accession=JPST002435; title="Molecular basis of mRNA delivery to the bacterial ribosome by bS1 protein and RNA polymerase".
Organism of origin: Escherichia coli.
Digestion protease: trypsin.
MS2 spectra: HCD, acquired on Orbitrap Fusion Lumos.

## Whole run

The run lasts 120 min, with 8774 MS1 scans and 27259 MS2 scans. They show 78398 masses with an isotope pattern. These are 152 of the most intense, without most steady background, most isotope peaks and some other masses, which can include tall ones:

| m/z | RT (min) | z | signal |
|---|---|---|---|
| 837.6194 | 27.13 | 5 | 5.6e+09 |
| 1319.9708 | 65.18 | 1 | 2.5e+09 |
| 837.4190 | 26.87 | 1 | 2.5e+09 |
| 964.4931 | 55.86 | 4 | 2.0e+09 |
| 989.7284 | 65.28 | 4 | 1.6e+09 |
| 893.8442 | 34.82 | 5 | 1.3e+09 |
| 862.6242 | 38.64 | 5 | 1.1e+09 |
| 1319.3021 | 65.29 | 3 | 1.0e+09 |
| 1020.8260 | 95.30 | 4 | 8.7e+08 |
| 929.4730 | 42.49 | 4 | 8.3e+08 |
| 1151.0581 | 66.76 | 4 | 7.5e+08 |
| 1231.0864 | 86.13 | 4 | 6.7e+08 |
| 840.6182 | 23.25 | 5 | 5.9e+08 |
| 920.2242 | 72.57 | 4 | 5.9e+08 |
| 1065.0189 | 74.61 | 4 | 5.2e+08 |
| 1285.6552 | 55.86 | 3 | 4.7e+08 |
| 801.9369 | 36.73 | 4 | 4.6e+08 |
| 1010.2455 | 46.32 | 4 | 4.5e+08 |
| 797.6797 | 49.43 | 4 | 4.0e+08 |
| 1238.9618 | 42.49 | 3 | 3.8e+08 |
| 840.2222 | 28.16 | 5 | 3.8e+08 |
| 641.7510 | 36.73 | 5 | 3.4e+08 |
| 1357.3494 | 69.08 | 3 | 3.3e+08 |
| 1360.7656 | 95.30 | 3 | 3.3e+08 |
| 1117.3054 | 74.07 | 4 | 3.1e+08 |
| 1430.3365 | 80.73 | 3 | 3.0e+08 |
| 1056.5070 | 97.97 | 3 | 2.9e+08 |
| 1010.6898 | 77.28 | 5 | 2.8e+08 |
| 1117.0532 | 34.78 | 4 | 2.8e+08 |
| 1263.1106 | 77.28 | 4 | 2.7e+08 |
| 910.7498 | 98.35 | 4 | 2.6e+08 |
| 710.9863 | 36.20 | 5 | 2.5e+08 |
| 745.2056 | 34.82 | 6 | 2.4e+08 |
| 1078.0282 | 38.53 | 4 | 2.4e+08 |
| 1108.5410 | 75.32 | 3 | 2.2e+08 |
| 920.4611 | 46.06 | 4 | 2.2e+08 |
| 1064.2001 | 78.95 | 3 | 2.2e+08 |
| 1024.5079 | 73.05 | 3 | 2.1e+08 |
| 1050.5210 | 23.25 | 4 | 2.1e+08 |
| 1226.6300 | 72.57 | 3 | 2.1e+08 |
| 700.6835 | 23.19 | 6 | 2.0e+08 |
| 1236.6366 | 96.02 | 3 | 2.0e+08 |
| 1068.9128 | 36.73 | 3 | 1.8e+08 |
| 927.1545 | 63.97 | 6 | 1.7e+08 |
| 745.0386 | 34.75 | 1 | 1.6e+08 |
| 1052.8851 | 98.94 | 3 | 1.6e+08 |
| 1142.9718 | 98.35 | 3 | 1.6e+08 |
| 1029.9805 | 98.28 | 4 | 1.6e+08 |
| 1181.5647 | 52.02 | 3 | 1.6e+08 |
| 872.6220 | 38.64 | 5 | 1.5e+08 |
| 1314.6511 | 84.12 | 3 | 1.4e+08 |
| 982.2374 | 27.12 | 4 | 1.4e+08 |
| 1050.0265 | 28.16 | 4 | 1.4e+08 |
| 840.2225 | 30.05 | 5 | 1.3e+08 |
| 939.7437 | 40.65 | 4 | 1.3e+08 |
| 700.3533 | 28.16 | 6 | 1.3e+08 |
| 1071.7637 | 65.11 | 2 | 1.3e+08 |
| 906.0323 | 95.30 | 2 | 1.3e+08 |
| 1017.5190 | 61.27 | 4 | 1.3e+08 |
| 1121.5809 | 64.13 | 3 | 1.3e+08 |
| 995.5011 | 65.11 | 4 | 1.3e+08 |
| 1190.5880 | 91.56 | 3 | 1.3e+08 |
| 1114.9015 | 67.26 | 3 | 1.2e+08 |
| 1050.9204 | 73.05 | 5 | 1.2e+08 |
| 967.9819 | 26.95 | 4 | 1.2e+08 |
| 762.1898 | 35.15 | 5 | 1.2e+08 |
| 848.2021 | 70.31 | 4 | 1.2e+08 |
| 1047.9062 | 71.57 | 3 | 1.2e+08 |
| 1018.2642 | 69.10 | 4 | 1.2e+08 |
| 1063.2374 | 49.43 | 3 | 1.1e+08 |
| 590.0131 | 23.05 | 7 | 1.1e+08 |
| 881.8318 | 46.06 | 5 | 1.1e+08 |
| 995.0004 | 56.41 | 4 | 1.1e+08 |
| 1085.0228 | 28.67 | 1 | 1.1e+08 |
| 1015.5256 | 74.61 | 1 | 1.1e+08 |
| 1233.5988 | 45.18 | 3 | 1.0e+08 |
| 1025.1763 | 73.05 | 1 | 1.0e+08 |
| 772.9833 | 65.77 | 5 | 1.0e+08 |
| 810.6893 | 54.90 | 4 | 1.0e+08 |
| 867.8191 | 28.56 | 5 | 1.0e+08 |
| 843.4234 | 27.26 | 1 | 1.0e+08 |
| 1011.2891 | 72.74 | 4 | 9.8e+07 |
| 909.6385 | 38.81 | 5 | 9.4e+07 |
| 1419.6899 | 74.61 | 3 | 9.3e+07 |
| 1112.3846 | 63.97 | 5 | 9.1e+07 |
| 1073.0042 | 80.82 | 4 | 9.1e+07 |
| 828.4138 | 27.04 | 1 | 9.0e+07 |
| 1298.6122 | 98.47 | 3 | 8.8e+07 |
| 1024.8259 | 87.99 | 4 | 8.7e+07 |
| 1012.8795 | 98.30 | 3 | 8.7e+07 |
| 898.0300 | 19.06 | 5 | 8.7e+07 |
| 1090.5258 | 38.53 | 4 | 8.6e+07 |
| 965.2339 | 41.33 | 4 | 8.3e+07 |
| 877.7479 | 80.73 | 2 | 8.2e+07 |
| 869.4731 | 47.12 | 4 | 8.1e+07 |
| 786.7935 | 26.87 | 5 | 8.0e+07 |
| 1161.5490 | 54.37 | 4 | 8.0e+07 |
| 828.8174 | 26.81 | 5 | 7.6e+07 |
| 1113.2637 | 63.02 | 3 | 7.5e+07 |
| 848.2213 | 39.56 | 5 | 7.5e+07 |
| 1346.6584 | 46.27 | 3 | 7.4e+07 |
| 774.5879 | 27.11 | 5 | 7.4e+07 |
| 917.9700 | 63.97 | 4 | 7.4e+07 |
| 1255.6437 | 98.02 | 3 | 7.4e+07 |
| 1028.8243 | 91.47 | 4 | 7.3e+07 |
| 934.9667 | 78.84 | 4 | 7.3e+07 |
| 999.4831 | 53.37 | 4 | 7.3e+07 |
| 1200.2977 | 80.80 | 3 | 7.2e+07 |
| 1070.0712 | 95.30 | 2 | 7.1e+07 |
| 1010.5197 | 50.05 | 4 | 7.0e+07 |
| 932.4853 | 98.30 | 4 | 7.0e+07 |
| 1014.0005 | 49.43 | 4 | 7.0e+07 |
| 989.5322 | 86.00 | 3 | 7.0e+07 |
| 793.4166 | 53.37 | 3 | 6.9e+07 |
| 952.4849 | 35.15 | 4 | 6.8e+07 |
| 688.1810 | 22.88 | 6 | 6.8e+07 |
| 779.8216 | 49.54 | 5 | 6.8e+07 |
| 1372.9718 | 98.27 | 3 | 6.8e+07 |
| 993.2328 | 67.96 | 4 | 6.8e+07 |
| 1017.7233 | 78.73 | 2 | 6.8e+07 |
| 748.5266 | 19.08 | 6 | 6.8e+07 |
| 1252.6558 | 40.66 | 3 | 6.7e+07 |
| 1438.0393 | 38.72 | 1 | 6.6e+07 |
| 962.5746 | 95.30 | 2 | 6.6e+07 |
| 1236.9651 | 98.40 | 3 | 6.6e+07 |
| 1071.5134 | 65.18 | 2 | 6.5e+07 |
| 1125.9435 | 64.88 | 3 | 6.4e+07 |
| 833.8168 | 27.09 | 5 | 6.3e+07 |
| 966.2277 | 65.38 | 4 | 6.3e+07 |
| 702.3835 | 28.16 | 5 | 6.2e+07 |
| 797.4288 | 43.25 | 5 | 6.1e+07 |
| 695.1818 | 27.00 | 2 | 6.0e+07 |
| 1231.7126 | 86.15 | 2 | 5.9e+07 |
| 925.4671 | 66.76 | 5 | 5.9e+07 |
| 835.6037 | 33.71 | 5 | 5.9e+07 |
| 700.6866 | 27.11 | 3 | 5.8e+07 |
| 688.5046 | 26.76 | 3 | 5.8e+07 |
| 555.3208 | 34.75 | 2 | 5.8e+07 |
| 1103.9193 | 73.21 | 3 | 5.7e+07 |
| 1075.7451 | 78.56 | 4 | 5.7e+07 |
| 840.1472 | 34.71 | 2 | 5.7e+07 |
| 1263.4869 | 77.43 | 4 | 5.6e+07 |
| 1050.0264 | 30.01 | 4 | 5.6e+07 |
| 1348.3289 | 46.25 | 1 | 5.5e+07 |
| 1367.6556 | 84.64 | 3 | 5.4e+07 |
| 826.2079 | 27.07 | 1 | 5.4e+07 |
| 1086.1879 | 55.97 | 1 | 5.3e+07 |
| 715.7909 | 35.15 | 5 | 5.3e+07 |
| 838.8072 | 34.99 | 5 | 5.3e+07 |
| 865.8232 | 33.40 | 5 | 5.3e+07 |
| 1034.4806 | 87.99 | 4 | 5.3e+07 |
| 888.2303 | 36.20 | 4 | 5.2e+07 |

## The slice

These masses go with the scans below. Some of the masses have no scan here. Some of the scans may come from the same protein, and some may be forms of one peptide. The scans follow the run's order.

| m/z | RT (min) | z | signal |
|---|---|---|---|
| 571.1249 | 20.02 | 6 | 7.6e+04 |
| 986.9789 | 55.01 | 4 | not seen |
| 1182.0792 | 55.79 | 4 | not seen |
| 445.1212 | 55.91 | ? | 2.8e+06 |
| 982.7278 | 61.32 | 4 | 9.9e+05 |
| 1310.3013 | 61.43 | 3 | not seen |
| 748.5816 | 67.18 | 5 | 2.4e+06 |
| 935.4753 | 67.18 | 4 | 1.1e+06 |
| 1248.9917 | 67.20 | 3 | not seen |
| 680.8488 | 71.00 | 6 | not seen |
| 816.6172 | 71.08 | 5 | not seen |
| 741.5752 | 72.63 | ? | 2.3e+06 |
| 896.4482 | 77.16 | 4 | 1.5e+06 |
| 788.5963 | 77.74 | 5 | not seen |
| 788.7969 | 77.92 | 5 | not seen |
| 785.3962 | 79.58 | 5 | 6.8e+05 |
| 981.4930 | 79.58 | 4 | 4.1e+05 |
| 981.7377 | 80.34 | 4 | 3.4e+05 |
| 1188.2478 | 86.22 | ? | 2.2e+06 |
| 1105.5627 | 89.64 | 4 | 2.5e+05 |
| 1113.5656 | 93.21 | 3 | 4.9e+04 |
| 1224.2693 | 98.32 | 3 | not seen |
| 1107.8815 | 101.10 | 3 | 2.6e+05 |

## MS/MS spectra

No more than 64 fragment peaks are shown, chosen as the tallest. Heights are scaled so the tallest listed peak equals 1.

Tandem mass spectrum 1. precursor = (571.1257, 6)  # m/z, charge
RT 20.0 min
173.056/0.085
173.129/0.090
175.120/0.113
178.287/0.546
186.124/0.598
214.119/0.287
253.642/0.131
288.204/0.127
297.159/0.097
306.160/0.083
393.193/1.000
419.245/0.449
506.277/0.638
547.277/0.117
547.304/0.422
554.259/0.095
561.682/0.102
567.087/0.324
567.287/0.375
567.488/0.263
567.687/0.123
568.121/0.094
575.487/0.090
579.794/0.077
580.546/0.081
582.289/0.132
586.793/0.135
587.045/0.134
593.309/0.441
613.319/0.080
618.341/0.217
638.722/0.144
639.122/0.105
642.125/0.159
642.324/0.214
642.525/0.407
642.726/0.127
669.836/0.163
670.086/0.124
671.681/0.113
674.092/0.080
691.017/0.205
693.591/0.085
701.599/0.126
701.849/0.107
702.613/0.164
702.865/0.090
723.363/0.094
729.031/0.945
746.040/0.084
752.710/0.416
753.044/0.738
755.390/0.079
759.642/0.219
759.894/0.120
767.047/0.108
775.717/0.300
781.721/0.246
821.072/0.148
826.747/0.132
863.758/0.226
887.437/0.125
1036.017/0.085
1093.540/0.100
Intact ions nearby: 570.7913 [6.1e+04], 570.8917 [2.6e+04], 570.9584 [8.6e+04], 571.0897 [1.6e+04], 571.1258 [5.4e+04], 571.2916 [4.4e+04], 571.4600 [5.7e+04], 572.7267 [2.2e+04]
Sequences that fit:
#1 NVGDDLNEGKPTLPLLHAMHHGTPEQAQMIR selected as M+2, probability 60%
#2 none of these, probability 40%
Source protein: Octaprenyl diphosphate synthase (ispB, P0AD57), if the peptide is right
Peak identities: 175.120 (y1) | 186.124 (a2) | 214.119 (b2) | 288.204 (y2) | 419.245 (y3) | 547.304 (y4) | 618.341 (y5)

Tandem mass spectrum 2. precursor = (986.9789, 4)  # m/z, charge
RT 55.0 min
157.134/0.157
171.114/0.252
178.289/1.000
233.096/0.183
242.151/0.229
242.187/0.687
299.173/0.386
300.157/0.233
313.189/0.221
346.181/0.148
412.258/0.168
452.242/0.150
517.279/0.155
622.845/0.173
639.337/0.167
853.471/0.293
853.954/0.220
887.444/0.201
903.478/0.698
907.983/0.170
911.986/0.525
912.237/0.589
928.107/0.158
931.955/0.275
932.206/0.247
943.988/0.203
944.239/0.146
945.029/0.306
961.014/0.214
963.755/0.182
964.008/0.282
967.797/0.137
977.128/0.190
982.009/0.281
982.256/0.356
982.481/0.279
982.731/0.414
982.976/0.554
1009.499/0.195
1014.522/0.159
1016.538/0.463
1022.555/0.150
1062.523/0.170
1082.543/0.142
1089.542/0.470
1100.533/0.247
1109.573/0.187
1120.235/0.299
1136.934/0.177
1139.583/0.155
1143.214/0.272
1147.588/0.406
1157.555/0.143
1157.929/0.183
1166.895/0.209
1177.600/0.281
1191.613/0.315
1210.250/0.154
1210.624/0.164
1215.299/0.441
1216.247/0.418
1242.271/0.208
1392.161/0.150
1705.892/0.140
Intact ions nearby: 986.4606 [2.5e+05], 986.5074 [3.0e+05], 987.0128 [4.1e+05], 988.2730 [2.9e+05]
Sequences that fit:
#1 GLQFAEDASPMAHPIRPDMVIEM(ox)NNFYTLTVYEK selected as M+1, probability 40%
#2 GLQFAEDASPMAHPIRPDM(ox)VIEMNNFYTLTVYEK selected as M+1, probability 10%
#3 GLQFAEDASPM(ox)AHPIRPDMVIEMNNFYTLTVYEK selected as M+1, probability 5%
#4 none of these, probability 45%
Source protein: Aminopeptidase N (pepN, P04825), if the peptide is right
Peak identities, assuming the first: 171.114 (b2) | 299.173 (b3) | 517.279 (b5) | 639.337 (y5) | 853.471 (y7) | 931.955 (y15-NH3++) | 982.481 (precursor-NH3++++) | 982.731 (precursor-NH3++++ iso1) | 982.976 (precursor-NH3++++ iso2) | 1016.538 (y8) | 1143.214 (y29+++) | 1166.895 (y30+++)

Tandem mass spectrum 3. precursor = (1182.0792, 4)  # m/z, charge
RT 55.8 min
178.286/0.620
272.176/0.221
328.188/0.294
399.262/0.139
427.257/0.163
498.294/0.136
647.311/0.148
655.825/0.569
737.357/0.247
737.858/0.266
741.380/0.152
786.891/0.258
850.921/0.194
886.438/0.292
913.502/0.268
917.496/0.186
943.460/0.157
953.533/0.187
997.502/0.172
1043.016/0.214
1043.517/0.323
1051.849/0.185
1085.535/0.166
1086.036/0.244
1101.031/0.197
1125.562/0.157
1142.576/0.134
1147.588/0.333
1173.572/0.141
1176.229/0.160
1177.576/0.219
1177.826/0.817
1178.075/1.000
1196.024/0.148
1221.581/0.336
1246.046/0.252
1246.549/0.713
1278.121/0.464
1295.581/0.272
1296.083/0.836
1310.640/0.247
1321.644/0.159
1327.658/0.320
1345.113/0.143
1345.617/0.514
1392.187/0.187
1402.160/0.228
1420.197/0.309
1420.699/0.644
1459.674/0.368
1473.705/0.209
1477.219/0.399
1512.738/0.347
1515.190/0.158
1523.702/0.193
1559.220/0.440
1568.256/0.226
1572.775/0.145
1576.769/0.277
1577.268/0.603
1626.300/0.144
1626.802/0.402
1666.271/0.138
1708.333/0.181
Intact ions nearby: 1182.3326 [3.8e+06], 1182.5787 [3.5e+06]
Sequences that fit:
#1 WLDEKDPLQNAYVQANGQVINQDPYHYYTITESAEQELIK selected as M+1, probability 90%
Source protein: Bifunctional glutathionylspermidine synthetase/amidase (gss, P0AES0)
Peak identities: 272.176 (a2) | 647.311 (b11-NH3++) | 655.825 (b11++) | 737.357 (b12++) | 737.858 (b12++ iso1) | 786.891 (b13++) | 850.921 (b14++) | 886.438 (b15++) | 917.496 (y8) | 943.460 (b16++) | 997.502 (b8) | 1043.016 (y17++) | 1043.517 (y17++ iso1) | 1085.535 (b19++) | 1086.036 (b19++ iso1) | 1125.562 (b9) | 1147.588 (y10) | 1177.576 (precursor-NH3++++) | 1177.826 (precursor-NH3++++ iso1) | 1178.075 (precursor-NH3++++ iso2) | 1221.581 (y20++) | 1278.121 (y21++) | 1310.640 (b11) | 1327.658 (y22++) | 1420.197 (y24++) | 1420.699 (y24++ iso1) | 1473.705 (b12) | 1477.219 (y25++) | 1512.738 (y26++) | 1568.256 (y27-NH3++) | 1572.775 (b13) | 1576.769 (y27++) | 1577.268 (y27++ iso1) | 1626.300 (y28++) | 1626.802 (y28++ iso1)

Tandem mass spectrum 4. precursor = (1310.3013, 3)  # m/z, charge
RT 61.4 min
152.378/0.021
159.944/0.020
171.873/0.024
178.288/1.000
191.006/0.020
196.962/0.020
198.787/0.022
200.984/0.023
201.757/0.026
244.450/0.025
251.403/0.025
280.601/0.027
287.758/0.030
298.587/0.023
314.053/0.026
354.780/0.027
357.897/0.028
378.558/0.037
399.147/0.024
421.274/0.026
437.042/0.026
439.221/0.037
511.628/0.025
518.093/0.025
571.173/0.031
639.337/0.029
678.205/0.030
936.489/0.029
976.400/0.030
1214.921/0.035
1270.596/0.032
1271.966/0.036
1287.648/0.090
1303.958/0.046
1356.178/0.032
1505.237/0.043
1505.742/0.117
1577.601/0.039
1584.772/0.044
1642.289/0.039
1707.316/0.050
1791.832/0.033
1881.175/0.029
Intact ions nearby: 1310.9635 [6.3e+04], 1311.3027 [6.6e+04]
Sequences that fit:
#1 GLQFAEDASPMAHPIRPDMVIEMN(deam)NFYTLTVYEK, probability 25%
#2 GLQFAEDASPMAHPIRPDMVIEMNN(deam)FYTLTVYEK, probability 25%
#3 none of these, probability 50%
Source protein: Aminopeptidase N (pepN, P04825), if the peptide is right
Peak identities, assuming the first: 439.221 (y3) | 639.337 (y5) | 1287.648 (y21++) | 1356.178 (y22++) | 1505.742 (y25++) | 1584.772 (y27++) | 1642.289 (y28++)

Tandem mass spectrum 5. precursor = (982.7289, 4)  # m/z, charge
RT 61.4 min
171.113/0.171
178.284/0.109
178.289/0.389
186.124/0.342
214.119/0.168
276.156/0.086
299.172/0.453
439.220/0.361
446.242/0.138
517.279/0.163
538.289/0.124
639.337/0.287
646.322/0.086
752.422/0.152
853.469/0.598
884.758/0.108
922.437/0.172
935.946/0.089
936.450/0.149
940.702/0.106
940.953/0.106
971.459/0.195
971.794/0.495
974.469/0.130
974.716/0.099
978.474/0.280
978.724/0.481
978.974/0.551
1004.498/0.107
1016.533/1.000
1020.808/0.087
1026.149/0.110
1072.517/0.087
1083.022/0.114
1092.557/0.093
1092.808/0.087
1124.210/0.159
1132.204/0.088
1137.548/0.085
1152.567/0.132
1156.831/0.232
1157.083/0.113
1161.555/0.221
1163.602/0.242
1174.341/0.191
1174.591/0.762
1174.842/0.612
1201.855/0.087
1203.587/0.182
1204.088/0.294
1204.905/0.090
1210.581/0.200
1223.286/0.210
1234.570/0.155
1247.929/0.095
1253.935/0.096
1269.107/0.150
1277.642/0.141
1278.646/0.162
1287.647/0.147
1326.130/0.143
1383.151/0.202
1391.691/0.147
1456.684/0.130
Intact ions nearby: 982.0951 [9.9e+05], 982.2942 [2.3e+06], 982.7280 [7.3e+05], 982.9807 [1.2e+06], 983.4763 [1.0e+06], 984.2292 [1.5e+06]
Sequences that fit:
#1 GLQFAEDASPMAHPIRPDMVIEMNNFYTLTVYEK, probability 90%
Source protein: Aminopeptidase N (pepN, P04825)
Peak identities: 171.113 (b2) | 276.156 (y2) | 299.172 (b3) | 439.220 (y3) | 446.242 (b4) | 517.279 (b5) | 538.289 (y4) | 639.337 (y5) | 646.322 (b6) | 752.422 (y6) | 853.469 (y7) | 922.437 (b25+++) | 971.459 (b26+++) | 971.794 (b26+++ iso1) | 978.474 (precursor-NH3++++) | 978.724 (precursor-NH3++++ iso1) | 978.974 (precursor-NH3++++ iso2) | 1016.533 (y8) | 1161.555 (y30+++) | 1163.602 (y9) | 1203.587 (b22++) | 1204.088 (b22++ iso1) | 1210.581 (y31+++) | 1269.107 (b23++) | 1277.642 (y10) | 1278.646 (y10 iso1) | 1326.130 (b24++) | 1383.151 (b25++) | 1391.691 (y11) | 1456.684 (b26++)

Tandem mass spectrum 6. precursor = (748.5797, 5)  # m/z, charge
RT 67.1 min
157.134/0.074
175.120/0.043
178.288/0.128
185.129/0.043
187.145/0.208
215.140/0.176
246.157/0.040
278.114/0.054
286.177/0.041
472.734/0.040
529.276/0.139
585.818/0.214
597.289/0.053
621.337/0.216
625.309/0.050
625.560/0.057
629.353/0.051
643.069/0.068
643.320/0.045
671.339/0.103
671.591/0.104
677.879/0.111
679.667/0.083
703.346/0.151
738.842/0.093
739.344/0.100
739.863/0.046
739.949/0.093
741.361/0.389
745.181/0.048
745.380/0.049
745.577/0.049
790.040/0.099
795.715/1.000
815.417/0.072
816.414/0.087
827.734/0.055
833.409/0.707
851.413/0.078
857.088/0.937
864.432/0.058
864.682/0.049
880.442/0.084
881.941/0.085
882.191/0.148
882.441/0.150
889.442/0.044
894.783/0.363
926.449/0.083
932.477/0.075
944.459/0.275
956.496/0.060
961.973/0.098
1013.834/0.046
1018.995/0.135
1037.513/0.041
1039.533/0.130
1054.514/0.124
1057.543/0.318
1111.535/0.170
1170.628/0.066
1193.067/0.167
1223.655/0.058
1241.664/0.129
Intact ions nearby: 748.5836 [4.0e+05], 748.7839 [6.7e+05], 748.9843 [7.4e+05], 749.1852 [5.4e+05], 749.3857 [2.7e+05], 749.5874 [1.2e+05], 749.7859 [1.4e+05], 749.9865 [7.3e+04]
Sequences that fit:
#1 TLATELADELLAIYNANYQSEYRVEHEDIAKR, probability 99%
Source protein: Aminopeptidase N (pepN, P04825)
Peak identities: 157.134 (LA-CO internal) | 175.120 (y1) | 185.129 (LA internal) | 187.145 (a2) | 215.140 (b2) | 278.114 (YN internal) | 286.177 (b3) | 629.353 (b6) | 679.667 (y16+++) | 703.346 (y17+++) | 741.361 (y18+++) | 745.181 (precursor-NH3^5) | 745.380 (precursor-NH3^5 iso1) | 745.577 (precursor-NH3^5 iso2) | 795.715 (y19+++) | 815.417 (b8) | 816.414 (y13++) | 833.409 (y20+++) | 857.088 (y21+++) | 880.442 (y14++) | 894.783 (y22+++) | 926.449 (b9-H2O) | 932.477 (y23+++) | 944.459 (b9) | 961.973 (y15++) | 1013.834 (y25+++) | 1018.995 (y16++) | 1037.513 (y26+++) | 1039.533 (b10-H2O) | 1054.514 (y17++) | 1057.543 (b10) | 1111.535 (y18++) | 1170.628 (b11) | 1193.067 (y19++) | 1223.655 (b12-H2O) | 1241.664 (b12)

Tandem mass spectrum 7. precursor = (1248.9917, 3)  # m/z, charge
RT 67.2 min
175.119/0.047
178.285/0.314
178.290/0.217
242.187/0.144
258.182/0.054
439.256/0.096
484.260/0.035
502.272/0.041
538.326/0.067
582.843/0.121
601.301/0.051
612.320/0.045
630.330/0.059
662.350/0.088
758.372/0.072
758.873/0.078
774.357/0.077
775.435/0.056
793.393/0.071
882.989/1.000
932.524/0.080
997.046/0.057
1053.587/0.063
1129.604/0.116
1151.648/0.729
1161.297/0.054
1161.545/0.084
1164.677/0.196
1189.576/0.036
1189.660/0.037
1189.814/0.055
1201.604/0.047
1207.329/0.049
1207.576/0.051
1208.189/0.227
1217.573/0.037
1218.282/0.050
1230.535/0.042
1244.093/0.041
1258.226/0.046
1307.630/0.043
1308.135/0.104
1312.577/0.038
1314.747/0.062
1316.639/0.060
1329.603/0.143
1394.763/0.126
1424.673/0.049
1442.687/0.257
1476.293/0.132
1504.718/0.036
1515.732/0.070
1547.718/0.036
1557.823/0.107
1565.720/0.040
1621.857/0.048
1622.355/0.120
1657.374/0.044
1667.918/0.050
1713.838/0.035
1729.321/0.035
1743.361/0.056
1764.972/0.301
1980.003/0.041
Sequences that fit:
#1 LSVMAQYYC(cam)NVIPVLEVPPSAFTPPPKVDSAVVR selected as M+1, probability 90%
Source protein: Ribosomal RNA small subunit methyltransferase A (rsmA, Q8XA14)
Peak identities: 175.119 (y1) | 439.256 (PVLE internal) | 484.260 (b5-H2O) | 502.272 (b5) | 538.326 (PVLEV internal) | 582.843 (y11++) | 601.301 (PPSAFT internal) | 612.320 (b6-H2O) | 630.330 (b6) | 793.393 (b7) | 882.989 (y17++) | 932.524 (y18++) | 997.046 (y19++) | 1053.587 (y20++) | 1151.648 (y22++) | 1164.677 (y11) | 1208.189 (y23++) | 1230.535 (b10) | 1312.577 (b11-NH3) | 1314.747 (y25++) | 1329.603 (b11) | 1394.763 (y26++) | 1424.673 (b12-H2O) | 1442.687 (b12) | 1476.293 (y27++) | 1557.823 (y28++) | 1621.857 (y29++) | 1622.355 (y29++ iso1) | 1657.374 (y30++) | 1667.918 (y16) | 1764.972 (y17) | 1980.003 (b17)

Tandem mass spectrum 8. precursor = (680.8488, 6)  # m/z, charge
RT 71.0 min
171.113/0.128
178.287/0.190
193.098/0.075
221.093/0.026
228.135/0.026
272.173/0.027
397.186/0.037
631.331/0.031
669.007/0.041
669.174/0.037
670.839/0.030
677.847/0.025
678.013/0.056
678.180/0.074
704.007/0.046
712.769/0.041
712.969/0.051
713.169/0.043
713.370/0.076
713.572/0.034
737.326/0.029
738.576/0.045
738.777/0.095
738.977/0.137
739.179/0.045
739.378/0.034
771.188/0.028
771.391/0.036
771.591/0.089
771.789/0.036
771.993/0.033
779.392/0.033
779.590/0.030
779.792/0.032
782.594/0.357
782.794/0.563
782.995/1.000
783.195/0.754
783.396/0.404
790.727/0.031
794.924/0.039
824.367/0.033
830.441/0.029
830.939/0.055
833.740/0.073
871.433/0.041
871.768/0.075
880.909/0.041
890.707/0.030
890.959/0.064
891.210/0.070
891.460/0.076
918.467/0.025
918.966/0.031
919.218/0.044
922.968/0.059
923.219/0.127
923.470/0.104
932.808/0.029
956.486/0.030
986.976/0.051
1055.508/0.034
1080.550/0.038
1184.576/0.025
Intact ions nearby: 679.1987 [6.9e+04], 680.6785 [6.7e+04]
Sequences that fit:
#1 AVGYEGNAHVTIAALIEFIHTATLLHDDVVDESDMRR selected as M+1, probability 90%
Source protein: Octaprenyl diphosphate synthase (ispB, P0AD57)
Peak identities: 171.113 (b2) | 228.135 (b3) | 397.186 (y6++) | 677.847 (b14++) | 704.007 (y18+++) | 737.326 (y12++) | 790.727 (y20+++) | 833.740 (y21+++) | 871.433 (y22+++) | 871.768 (y22+++ iso1) | 932.808 (y24+++) | 956.486 (y25+++) | 986.976 (y17++) | 1055.508 (y18++)

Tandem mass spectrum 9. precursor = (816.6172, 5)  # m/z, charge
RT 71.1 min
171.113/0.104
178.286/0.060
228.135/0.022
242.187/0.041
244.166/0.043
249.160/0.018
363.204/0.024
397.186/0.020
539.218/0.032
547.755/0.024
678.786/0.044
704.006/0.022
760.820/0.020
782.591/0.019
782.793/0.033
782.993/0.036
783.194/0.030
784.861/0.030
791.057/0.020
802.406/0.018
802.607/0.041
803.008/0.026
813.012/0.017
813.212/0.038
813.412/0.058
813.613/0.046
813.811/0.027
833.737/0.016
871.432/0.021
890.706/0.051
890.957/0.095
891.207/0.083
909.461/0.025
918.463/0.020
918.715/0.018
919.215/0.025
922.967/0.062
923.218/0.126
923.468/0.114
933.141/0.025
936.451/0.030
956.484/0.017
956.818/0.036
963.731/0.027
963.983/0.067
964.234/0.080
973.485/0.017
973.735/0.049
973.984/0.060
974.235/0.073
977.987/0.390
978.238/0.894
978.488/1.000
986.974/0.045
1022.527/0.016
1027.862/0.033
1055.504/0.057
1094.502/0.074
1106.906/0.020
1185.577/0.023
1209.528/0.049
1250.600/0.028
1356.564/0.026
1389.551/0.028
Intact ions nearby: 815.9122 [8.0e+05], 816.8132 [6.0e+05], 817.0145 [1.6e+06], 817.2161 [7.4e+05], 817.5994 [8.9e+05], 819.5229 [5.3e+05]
Sequences that fit:
#1 AVGYEGNAHVTIAALIEFIHTATLLHDDVVDESDMRR, probability 90%
Source protein: Octaprenyl diphosphate synthase (ispB, P0AD57)
Peak identities: 171.113 (b2) | 228.135 (b3) | 397.186 (y6++) | 704.006 (y18+++) | 782.591 (y35^5) | 782.793 (y35^5 iso1) | 782.993 (y35^5 iso2) | 783.194 (y35^5 iso3) | 784.861 (y13-H2O++) | 802.406 (y36^5) | 802.607 (y36^5 iso1) | 813.012 (precursor-H2O^5) | 813.212 (precursor-NH3^5) | 813.412 (precursor-NH3^5 iso1) | 813.613 (precursor-NH3^5 iso2) | 813.811 (precursor-NH3^5 iso3) | 833.737 (y21+++) | 871.432 (y22+++) | 936.451 (y16++) | 956.484 (y25+++) | 956.818 (y25+++ iso1) | 986.974 (y17++) | 1027.862 (y27+++) | 1055.504 (y18++) | 1185.577 (y20++)

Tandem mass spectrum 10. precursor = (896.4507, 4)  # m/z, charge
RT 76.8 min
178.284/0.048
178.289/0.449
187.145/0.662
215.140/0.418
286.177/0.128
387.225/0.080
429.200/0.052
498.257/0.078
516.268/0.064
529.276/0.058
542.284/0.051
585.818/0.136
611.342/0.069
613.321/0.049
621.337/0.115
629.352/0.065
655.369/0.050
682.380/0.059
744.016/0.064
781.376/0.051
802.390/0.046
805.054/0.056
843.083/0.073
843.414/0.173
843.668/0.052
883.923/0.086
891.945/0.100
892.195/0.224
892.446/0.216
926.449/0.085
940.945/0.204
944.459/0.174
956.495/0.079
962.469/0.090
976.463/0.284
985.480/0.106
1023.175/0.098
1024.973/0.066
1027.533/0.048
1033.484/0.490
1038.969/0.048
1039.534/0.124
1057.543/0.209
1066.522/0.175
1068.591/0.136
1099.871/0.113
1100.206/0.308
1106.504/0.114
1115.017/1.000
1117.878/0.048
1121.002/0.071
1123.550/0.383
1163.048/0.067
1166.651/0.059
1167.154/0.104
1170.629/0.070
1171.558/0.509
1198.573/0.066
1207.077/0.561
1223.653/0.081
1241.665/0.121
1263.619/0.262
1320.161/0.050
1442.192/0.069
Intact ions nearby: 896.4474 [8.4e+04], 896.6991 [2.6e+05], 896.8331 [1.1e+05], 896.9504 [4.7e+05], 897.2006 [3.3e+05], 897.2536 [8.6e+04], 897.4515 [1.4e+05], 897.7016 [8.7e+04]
Relative to scan 6, this peptide measures about 156.09 Da lighter. Recurring here: scan 6's b2, b3, b6, b9, b10, b11 and b12. Moved by the same mass, divided by the ion's charge: that scan's y14++ to 802.390 (y13++ here), y15++ to 883.923 (y14++ here), y16++ to 940.945 (y15++ here), y17++ to 976.463 (y16++ here), y18++ to 1033.484 (y17++ here).
Sequences that fit:
#1 TLATELADELLAIYNANYQSEYRVEHEDIAK, probability 99%
Source protein: Aminopeptidase N (pepN, P04825)
Peak identities: 187.145 (a2) | 215.140 (b2) | 286.177 (b3) | 387.225 (b4) | 429.200 (ELAD internal) | 498.257 (b5-H2O) | 516.268 (b5) | 611.342 (b6-H2O) | 629.352 (b6) | 682.380 (b7-H2O) | 781.376 (y19+++) | 802.390 (y13++) | 805.054 (y20+++) | 883.923 (y14++) | 891.945 (precursor-H2O++++) | 892.195 (precursor-NH3++++) | 892.446 (precursor-NH3++++ iso1) | 926.449 (b9-H2O) | 940.945 (y15++) | 944.459 (b9) | 976.463 (y16++) | 985.480 (y25+++) | 1023.175 (y26+++) | 1024.973 (y17-NH3++) | 1033.484 (y17++) | 1039.534 (b10-H2O) | 1057.543 (b10) | 1099.871 (y28+++) | 1100.206 (y28+++ iso1) | 1106.504 (y18-NH3++) | 1115.017 (y18++) | 1123.550 (y29+++) | 1163.048 (y19-NH3++) | 1170.629 (b11) | 1171.558 (y19++) | 1198.573 (y20-NH3++) | 1207.077 (y20++) | 1223.653 (b12-H2O) | 1241.665 (b12) | 1263.619 (y21++) | 1320.161 (y22++) | 1442.192 (y24++)

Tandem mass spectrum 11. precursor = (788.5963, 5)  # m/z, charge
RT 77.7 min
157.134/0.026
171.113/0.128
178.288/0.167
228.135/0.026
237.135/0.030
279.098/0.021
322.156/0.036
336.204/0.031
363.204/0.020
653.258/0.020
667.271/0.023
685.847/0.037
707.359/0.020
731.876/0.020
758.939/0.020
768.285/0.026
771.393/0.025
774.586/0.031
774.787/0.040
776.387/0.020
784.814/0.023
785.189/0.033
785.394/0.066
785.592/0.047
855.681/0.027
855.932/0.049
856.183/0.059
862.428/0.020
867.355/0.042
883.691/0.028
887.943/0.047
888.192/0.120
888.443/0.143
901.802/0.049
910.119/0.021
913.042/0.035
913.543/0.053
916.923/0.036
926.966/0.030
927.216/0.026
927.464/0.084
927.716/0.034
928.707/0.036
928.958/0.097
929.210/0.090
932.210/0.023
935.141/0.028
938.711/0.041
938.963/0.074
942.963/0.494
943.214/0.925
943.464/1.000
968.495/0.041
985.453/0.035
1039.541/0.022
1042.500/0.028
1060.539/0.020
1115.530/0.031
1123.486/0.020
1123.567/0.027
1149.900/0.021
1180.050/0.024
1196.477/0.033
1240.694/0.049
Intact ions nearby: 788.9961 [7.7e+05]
Against scan 9, the neutral mass is about 140.10 Da lighter. The peaks in common include scan 9's b2 and b3. Shifted by that mass, divided by the ion's charge: scan 9's y17++ to 916.923 (y16++ here), y18++ to 985.453 (y17++ here), y20++ to 1115.530 (y19++ here).
Sequences that fit:
#1 AVGYEGNAHVTIAALIEFIHTATLLHDDVVDESDM(ox)R, probability 90%
Source protein: Octaprenyl diphosphate synthase (ispB, P0AD57)
Peak identities: 171.113 (b2) | 228.135 (b3) | 322.156 (y2) | 653.258 (y5) | 667.271 (y11++) | 768.285 (y6) | 785.189 (precursor-NH3^5) | 785.394 (precursor-NH3^5 iso1) | 785.592 (precursor-NH3^5 iso2) | 862.428 (y22+++) | 867.355 (y7) | 916.923 (y16++) | 985.453 (y17++) | 1115.530 (y19++) | 1180.050 (y20++) | 1196.477 (y10)

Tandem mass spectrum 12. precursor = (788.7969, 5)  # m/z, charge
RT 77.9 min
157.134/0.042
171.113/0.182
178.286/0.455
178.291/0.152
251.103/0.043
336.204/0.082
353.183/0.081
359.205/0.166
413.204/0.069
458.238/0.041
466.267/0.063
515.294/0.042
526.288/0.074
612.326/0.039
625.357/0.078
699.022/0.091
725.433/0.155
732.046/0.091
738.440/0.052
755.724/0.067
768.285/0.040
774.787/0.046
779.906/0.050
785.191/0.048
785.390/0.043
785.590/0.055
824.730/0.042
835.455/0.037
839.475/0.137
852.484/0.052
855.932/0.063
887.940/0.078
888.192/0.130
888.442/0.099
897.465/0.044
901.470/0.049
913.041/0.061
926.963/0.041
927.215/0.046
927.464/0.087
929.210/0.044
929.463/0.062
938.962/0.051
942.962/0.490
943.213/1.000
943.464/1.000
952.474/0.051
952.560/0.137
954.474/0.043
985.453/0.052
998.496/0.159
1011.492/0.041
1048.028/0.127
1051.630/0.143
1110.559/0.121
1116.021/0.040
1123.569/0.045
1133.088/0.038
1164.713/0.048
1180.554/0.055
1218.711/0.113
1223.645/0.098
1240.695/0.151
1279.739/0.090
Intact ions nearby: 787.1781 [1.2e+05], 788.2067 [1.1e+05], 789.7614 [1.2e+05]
Sequences that fit: not identified

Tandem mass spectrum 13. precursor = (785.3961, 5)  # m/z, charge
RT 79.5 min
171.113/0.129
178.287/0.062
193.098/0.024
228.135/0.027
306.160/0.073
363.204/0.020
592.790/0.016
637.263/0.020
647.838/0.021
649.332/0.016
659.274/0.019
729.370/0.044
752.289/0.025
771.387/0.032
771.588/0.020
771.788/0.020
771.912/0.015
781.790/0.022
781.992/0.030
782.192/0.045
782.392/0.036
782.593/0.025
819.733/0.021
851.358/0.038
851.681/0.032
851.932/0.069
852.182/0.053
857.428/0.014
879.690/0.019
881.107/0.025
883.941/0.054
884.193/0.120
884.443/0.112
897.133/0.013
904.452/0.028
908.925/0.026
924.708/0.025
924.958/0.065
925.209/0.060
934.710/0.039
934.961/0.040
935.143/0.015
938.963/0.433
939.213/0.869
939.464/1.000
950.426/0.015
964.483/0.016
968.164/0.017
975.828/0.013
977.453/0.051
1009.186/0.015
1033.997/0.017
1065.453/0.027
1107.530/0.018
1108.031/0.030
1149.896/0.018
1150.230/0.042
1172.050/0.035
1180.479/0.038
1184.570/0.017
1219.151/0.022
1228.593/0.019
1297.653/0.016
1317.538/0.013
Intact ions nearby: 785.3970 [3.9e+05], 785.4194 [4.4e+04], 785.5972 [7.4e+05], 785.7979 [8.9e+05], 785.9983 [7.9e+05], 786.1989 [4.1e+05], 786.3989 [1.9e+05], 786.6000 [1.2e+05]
Against scan 11, the neutral mass is about 16.00 Da lighter. The peaks in common include scan 11's b2 and b3. Shifted by that mass: scan 11's y2 to 306.160, y5 to 637.263, y6 to 752.289, y7 to 851.358, y10 to 1180.479.
Sequences that fit:
#1 AVGYEGNAHVTIAALIEFIHTATLLHDDVVDESDMR, probability 99%
Source protein: Octaprenyl diphosphate synthase (ispB, P0AD57)
Peak identities: 171.113 (b2) | 228.135 (b3) | 306.160 (y2) | 637.263 (y5) | 659.274 (y11++) | 752.289 (y6) | 781.790 (precursor-H2O^5) | 781.992 (precursor-NH3^5) | 782.192 (precursor-NH3^5 iso1) | 782.392 (precursor-NH3^5 iso2) | 782.593 (precursor-NH3^5 iso3) | 851.358 (y7) | 904.452 (y24+++) | 908.925 (y16++) | 950.426 (y8) | 975.828 (y26+++) | 977.453 (y17++) | 1033.997 (y18++) | 1065.453 (y9) | 1107.530 (y19++) | 1108.031 (y19++ iso1) | 1172.050 (y20++) | 1180.479 (y10) | 1228.593 (y21++) | 1317.538 (y11)

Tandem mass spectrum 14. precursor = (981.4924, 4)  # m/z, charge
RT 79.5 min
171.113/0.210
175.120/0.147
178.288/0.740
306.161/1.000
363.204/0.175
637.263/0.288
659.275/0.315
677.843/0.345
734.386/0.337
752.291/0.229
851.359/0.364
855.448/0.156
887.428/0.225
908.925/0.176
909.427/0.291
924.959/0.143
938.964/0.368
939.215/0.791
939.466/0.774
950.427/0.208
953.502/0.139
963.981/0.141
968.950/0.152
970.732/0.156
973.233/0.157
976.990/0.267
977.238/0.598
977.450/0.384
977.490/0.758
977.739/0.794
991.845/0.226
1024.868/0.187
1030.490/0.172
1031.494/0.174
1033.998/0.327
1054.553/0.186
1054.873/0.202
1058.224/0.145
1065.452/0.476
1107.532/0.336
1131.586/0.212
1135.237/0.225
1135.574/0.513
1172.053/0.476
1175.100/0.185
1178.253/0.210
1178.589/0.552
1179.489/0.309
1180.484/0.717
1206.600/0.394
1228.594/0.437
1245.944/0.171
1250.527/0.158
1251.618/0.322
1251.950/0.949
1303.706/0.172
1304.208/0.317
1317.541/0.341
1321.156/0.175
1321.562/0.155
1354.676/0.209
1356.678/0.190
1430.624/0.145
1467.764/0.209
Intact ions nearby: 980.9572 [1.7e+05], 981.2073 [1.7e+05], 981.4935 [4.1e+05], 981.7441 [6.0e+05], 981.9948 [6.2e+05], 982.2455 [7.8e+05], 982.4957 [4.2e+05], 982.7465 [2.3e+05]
Same neutral mass as scan 13, at another charge and at about the same time. Recurring here: scan 13's y11, y11++, y16++, y17++, y18++, y19++, y20++ and y21++.
Sequences that fit:
#1 AVGYEGNAHVTIAALIEFIHTATLLHDDVVDESDMR, probability 99%
Source protein: Octaprenyl diphosphate synthase (ispB, P0AD57)
Peak identities: 171.113 (b2) | 175.120 (y1) | 306.161 (y2) | 637.263 (y5) | 659.275 (y11++) | 677.843 (b14++) | 734.386 (b15++) | 752.291 (y6) | 851.359 (y7) | 855.448 (b17++) | 908.925 (y16++) | 909.427 (y16++ iso1) | 938.964 (y34++++) | 939.215 (y34++++ iso1) | 939.466 (y34++++ iso2) | 950.427 (y8) | 953.502 (b27+++) | 968.950 (y17-NH3++) | 976.990 (precursor-H2O++++) | 977.238 (precursor-NH3++++) | 977.450 (y17++) | 977.490 (precursor-NH3++++ iso1) | 977.739 (precursor-NH3++++ iso2) | 991.845 (b28+++) | 1024.868 (b29+++) | 1033.998 (y18++) | 1065.452 (y9) | 1107.532 (y19++) | 1131.586 (b22-NH3++) | 1135.237 (y31+++) | 1135.574 (y31+++ iso1) | 1172.053 (y20++) | 1178.253 (y32+++) | 1178.589 (y32+++ iso1) | 1180.484 (y10) | 1206.600 (b34+++) | 1228.594 (y21++) | 1251.618 (y34+++) | 1251.950 (y34+++ iso1) | 1303.706 (b25++) | 1304.208 (b25++ iso1) | 1317.541 (y11) | 1354.676 (b14) | 1430.624 (y12) | 1467.764 (b15)
Another precursor seems to contribute: LSNDELNMLGEM(ox)IGEQDIEPLLQAANSDSEDAQSAR, 4+, precursor 980.71. Ions: 1030.490 (b9) | 1179.489 (y11) | 1250.527 (y12) | 1321.562 (y13)

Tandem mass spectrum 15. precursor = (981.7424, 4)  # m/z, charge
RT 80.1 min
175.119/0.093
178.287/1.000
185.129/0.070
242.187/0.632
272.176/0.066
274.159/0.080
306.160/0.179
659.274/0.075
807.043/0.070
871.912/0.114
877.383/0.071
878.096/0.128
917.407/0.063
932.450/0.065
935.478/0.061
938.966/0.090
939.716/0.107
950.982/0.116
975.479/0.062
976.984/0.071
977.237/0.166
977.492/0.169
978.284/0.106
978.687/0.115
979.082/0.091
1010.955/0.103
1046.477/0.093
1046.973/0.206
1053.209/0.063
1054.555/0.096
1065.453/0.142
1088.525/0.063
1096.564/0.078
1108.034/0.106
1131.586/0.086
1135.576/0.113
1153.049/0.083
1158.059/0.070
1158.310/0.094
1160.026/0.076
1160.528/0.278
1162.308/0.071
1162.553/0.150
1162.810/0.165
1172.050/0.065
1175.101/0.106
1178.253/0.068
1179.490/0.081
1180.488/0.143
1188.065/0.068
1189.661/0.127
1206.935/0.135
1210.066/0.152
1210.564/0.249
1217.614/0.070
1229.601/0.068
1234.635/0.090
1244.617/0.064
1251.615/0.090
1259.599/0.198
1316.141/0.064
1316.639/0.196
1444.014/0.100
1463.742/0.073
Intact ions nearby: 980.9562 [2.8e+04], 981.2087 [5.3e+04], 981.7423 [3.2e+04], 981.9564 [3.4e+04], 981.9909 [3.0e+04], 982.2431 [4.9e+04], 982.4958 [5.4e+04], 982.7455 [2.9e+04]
Sequences that fit:
#1 AVGYEGNAHVTIAALIEFIHTATLLHDDVVDESDMR selected as M+1, probability 80%
#2 none of these, probability 20%
Source protein: Octaprenyl diphosphate synthase (ispB, P0AD57), if the peptide is right
Peak identities: 175.119 (y1) | 306.160 (y2) | 659.274 (y11++) | 938.966 (y34++++) | 976.984 (precursor-H2O++++) | 977.237 (precursor-NH3++++) | 977.492 (precursor-NH3++++ iso1) | 1065.453 (y9) | 1131.586 (b22-NH3++) | 1172.050 (y20++) | 1178.253 (y32+++) | 1180.488 (y10) | 1251.615 (y34+++)

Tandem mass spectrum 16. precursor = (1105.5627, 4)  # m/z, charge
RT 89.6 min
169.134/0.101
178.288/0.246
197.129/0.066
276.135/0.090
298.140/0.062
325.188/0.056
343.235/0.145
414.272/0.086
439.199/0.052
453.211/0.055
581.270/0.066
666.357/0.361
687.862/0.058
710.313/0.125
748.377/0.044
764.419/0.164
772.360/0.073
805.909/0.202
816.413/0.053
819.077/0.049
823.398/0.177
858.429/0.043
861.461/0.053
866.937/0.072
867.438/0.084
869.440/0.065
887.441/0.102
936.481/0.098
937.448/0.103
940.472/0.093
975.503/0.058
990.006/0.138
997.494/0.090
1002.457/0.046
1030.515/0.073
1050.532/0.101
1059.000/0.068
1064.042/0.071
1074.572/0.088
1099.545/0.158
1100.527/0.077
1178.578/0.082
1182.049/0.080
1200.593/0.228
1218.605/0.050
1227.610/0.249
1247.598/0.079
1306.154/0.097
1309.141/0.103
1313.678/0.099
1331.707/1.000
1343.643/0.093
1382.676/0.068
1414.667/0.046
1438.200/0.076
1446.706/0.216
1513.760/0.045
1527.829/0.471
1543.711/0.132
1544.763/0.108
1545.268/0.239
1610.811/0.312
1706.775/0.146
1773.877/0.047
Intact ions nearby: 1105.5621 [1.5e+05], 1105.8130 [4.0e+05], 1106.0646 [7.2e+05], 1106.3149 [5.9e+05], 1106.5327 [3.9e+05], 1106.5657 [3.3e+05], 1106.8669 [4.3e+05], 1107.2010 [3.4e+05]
Sequences that fit:
#1 GGHPVNSVLNVTQAEQTFVFDNVYFQPVPALLC(cam)EFSAPVK, probability 90%
Source protein: Aminopeptidase N (pepN, P04825)
Peak identities: 169.134 (PV-CO internal) | 197.129 (PV internal) | 276.135 (FQ internal) | 325.188 (QPV internal) | 343.235 (y3) | 414.272 (y4) | 439.199 (YFQ internal) | 666.357 (y12++) | 687.862 (b14++) | 748.377 (b8) | 764.419 (y14++) | 816.413 (b16++) | 858.429 (b17-NH3++) | 861.461 (b9) | 866.937 (b17++) | 867.438 (b17++ iso1) | 937.448 (y8) | 940.472 (b18++) | 975.503 (b10) | 990.006 (b19++) | 1050.532 (y9) | 1074.572 (b11) | 1218.605 (b23-H2O++) | 1227.610 (b23++) | 1309.141 (b24++) | 1331.707 (y12) | 1382.676 (b25++) | 1438.200 (b26-NH3++) | 1446.706 (b26++) | 1527.829 (y14) | 1544.763 (b28++) | 1545.268 (b28++ iso1)
Another precursor seems to contribute: IEDGINQVQC(cam)SVAEYPEAITYLLEQYDR, 3+, precursor 1106.20. Ions: 453.211 (y3) | 581.270 (y4) | 710.313 (y5) | 823.398 (y6) | 869.440 (b8) | 936.481 (y7) | 997.494 (b9) | 1099.545 (y8) | 1200.593 (y9) | 1313.678 (y10) | 1414.667 (b13) | 1513.760 (y12) | 1543.711 (b14) | 1610.811 (y13) | 1706.775 (b15) | 1773.877 (y14)

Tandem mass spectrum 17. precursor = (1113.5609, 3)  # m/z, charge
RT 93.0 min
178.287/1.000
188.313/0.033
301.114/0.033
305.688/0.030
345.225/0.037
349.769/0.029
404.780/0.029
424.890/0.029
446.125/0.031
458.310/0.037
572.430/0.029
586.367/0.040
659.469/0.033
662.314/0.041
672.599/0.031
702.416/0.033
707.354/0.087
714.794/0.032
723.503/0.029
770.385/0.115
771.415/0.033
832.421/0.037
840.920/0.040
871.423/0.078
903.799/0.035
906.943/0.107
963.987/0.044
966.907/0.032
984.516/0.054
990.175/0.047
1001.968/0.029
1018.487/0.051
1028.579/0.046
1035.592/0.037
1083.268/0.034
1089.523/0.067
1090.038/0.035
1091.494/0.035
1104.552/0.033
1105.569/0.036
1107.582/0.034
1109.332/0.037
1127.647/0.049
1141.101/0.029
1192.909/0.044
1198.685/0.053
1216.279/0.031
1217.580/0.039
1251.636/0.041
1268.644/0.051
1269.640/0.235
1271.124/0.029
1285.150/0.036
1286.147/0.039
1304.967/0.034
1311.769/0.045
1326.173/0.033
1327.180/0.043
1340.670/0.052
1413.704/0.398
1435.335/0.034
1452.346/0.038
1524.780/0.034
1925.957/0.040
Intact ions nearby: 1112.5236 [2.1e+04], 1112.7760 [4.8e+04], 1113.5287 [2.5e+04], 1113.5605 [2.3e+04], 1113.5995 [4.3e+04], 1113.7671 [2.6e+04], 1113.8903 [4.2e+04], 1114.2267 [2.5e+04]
Sequences that fit:
#1 QVDDLEELDIGIQAMAAIPVGAAGEGIGESDVR, probability 60%
#2 none of these, probability 40%
Source protein: Regulator of ribonuclease activity A (rraA, P0A8R2), if the peptide is right
Peak identities: 662.314 (y6) | 707.354 (y15++) | 832.421 (y8) | 1018.487 (y10) | 1089.523 (y11) | 1217.580 (y13) | 1340.670 (b12) | 1413.704 (y15) | 1925.957 (b18)

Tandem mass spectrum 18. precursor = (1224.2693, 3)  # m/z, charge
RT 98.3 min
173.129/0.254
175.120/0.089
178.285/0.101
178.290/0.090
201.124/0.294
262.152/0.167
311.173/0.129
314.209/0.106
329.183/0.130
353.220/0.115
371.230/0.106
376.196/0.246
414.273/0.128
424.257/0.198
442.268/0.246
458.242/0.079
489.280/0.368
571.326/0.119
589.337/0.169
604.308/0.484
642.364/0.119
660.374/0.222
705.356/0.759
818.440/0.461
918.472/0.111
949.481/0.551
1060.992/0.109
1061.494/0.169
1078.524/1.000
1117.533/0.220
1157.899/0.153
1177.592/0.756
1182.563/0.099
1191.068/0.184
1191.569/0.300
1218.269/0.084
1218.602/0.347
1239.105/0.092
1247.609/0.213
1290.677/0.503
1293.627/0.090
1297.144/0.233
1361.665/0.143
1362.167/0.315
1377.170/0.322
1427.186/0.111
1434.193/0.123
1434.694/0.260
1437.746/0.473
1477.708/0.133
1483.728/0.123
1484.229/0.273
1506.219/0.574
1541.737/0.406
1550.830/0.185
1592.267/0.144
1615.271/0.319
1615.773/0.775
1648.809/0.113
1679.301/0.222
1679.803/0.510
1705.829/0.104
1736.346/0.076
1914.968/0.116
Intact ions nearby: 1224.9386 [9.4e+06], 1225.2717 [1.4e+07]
Sequences that fit:
#1 SLIGAFAGSNPAAFHAEDGSGYLFLVEMLTDLNSR, probability 99%
Source protein: Aminopeptidase N (pepN, P04825)
Peak identities: 173.129 (a2) | 175.120 (y1) | 201.124 (b2) | 262.152 (y2) | 314.209 (b3) | 353.220 (b4-H2O) | 371.230 (b4) | 376.196 (y3) | 414.273 (a5) | 424.257 (b5-H2O) | 442.268 (b5) | 489.280 (y4) | 571.326 (b6-H2O) | 589.337 (b6) | 604.308 (y5) | 642.364 (b7-H2O) | 660.374 (b7) | 705.356 (y6) | 818.440 (y7) | 918.472 (b10) | 949.481 (y8) | 1060.992 (b22++) | 1061.494 (y9-NH3) | 1078.524 (y9) | 1117.533 (b23++) | 1177.592 (y10) | 1182.563 (b24-NH3++) | 1191.068 (b24++) | 1191.569 (b24++ iso1) | 1218.269 (precursor-H2O+++) | 1218.602 (precursor-NH3+++) | 1239.105 (b25-NH3++) | 1247.609 (b25++) | 1290.677 (y11) | 1297.144 (b26++) | 1361.665 (b27++) | 1362.167 (b27++ iso1) | 1377.170 (y25++) | 1427.186 (b28++) | 1434.193 (y26++) | 1434.694 (y26++ iso1) | 1437.746 (y12) | 1477.708 (y27++) | 1483.728 (b29++) | 1484.229 (b29++ iso1) | 1506.219 (y28++) | 1541.737 (y29++) | 1550.830 (y13) | 1615.271 (y30++) | 1615.773 (y30++ iso1) | 1679.301 (y32++) | 1679.803 (y32++ iso1) | 1914.968 (y17)

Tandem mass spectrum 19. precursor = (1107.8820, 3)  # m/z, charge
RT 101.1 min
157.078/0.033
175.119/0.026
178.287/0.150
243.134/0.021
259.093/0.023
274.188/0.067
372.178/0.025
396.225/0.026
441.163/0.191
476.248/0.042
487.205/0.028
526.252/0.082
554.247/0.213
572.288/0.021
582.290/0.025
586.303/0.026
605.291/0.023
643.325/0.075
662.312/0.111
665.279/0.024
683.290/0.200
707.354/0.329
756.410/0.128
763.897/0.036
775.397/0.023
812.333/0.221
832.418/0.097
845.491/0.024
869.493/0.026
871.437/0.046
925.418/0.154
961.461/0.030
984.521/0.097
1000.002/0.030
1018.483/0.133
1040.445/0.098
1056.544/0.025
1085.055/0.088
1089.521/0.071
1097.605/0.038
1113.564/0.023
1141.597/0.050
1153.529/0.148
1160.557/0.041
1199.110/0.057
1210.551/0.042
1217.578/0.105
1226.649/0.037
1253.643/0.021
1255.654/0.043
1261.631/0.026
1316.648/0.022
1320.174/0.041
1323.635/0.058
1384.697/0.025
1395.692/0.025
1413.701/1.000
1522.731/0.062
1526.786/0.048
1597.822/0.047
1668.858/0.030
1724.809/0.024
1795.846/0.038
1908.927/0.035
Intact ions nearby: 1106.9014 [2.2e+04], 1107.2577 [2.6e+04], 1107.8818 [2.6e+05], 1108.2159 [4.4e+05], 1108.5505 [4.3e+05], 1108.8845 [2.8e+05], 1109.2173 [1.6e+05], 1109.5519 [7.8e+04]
Sequences that fit:
#1 (pyro)-QVDDLEELDIGIQAMAAIPVGAAGEGIGESDVR, probability 99%
Source protein: Regulator of ribonuclease activity A (rraA, P0A8R2)
Peak identities: 175.119 (y1) | 243.134 (LE internal) | 259.093 (EE internal) | 274.188 (y2) | 372.178 (LEE internal) | 396.225 (PVGAA internal) | 441.163 (b4) | 476.248 (y4) | 487.205 (DLEE internal) | 526.252 (a5) | 554.247 (b5) | 605.291 (y5) | 662.312 (y6) | 665.279 (b6-H2O) | 683.290 (b6) | 707.354 (y15++) | 763.897 (y16++) | 775.397 (y7) | 812.333 (b7) | 832.418 (y8) | 925.418 (b8) | 961.461 (y9) | 1000.002 (y21++) | 1018.483 (y10) | 1040.445 (b9) | 1056.544 (y22++) | 1085.055 (y23++) | 1089.521 (y11) | 1141.597 (y24++) | 1153.529 (b10) | 1160.557 (y12) | 1199.110 (y25++) | 1210.551 (b11) | 1217.578 (y13) | 1255.654 (y26++) | 1316.648 (y14) | 1320.174 (y27++) | 1323.635 (b12) | 1384.697 (y28++) | 1395.692 (y15-H2O) | 1413.701 (y15) | 1522.731 (b14) | 1526.786 (y16) | 1597.822 (y17) | 1668.858 (y18) | 1724.809 (b16) | 1795.846 (b17) | 1908.927 (b18)

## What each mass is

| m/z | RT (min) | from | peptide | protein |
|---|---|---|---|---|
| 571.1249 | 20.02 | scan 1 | NVGDDLNEGKPTLPLLHAMHHGTPEQAQMIR selected as M+2 (uncertain) | ispB, if the peptide is right |
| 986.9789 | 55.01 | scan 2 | GLQFAEDASPMAHPIRPDMVIEM(ox)NNFYTLTVYEK selected as M+1 (only a guess) | pepN, if the peptide is right |
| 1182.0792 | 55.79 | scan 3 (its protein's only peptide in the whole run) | WLDEKDPLQNAYVQANGQVINQDPYHYYTITESAEQELIK selected as M+1 | gss (rests on one peptide) |
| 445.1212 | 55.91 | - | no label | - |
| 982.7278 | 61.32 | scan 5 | GLQFAEDASPMAHPIRPDMVIEMNNFYTLTVYEK | pepN |
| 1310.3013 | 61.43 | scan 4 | GLQFAEDASPMAHPIRPDMVIEMN(deam)NFYTLTVYEK (only a guess) | pepN, if the peptide is right |
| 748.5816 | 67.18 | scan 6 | TLATELADELLAIYNANYQSEYRVEHEDIAKR | pepN |
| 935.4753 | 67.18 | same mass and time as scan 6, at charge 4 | TLATELADELLAIYNANYQSEYRVEHEDIAKR | pepN |
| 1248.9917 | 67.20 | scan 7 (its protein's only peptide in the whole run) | LSVMAQYYC(cam)NVIPVLEVPPSAFTPPPKVDSAVVR selected as M+1 | rsmA (rests on one peptide) |
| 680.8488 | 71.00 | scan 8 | AVGYEGNAHVTIAALIEFIHTATLLHDDVVDESDMRR selected as M+1 | ispB |
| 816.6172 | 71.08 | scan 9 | AVGYEGNAHVTIAALIEFIHTATLLHDDVVDESDMRR | ispB |
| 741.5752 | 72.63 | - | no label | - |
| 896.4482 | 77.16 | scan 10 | TLATELADELLAIYNANYQSEYRVEHEDIAK | pepN |
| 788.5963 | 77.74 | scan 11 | AVGYEGNAHVTIAALIEFIHTATLLHDDVVDESDM(ox)R | ispB |
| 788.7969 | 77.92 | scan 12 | no label | - |
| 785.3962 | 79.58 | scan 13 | AVGYEGNAHVTIAALIEFIHTATLLHDDVVDESDMR | ispB |
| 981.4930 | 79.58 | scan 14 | AVGYEGNAHVTIAALIEFIHTATLLHDDVVDESDMR | ispB |
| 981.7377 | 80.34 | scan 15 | AVGYEGNAHVTIAALIEFIHTATLLHDDVVDESDMR selected as M+1 (uncertain) | ispB, if the peptide is right |
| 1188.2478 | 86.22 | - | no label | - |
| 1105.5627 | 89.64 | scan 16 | GGHPVNSVLNVTQAEQTFVFDNVYFQPVPALLC(cam)EFSAPVK | pepN |
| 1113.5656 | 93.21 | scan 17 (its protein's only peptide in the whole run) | QVDDLEELDIGIQAMAAIPVGAAGEGIGESDVR (uncertain) | rraA, if the peptide is right (rests on one peptide) |
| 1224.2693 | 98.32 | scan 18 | SLIGAFAGSNPAAFHAEDGSGYLFLVEMLTDLNSR | pepN |
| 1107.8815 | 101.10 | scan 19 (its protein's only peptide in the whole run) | (pyro)-QVDDLEELDIGIQAMAAIPVGAAGEGIGESDVR | rraA (rests on one peptide) |

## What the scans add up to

- Scans 5, 6, 10, 16 and 18: 5 peptides of Aminopeptidase N (pepN, P04825). These scans cover residues 350-383, 502-541, 647-678 and 784-818 of its 870 residues. Scans 2 and 4 may belong here too.
- Scans 8, 9, 11, 13 and 14: 2 peptides of Octaprenyl diphosphate synthase (ispB, P0AD57). These scans cover residues 58-94 of its 323 residues. Scans 1 and 15 may belong here too.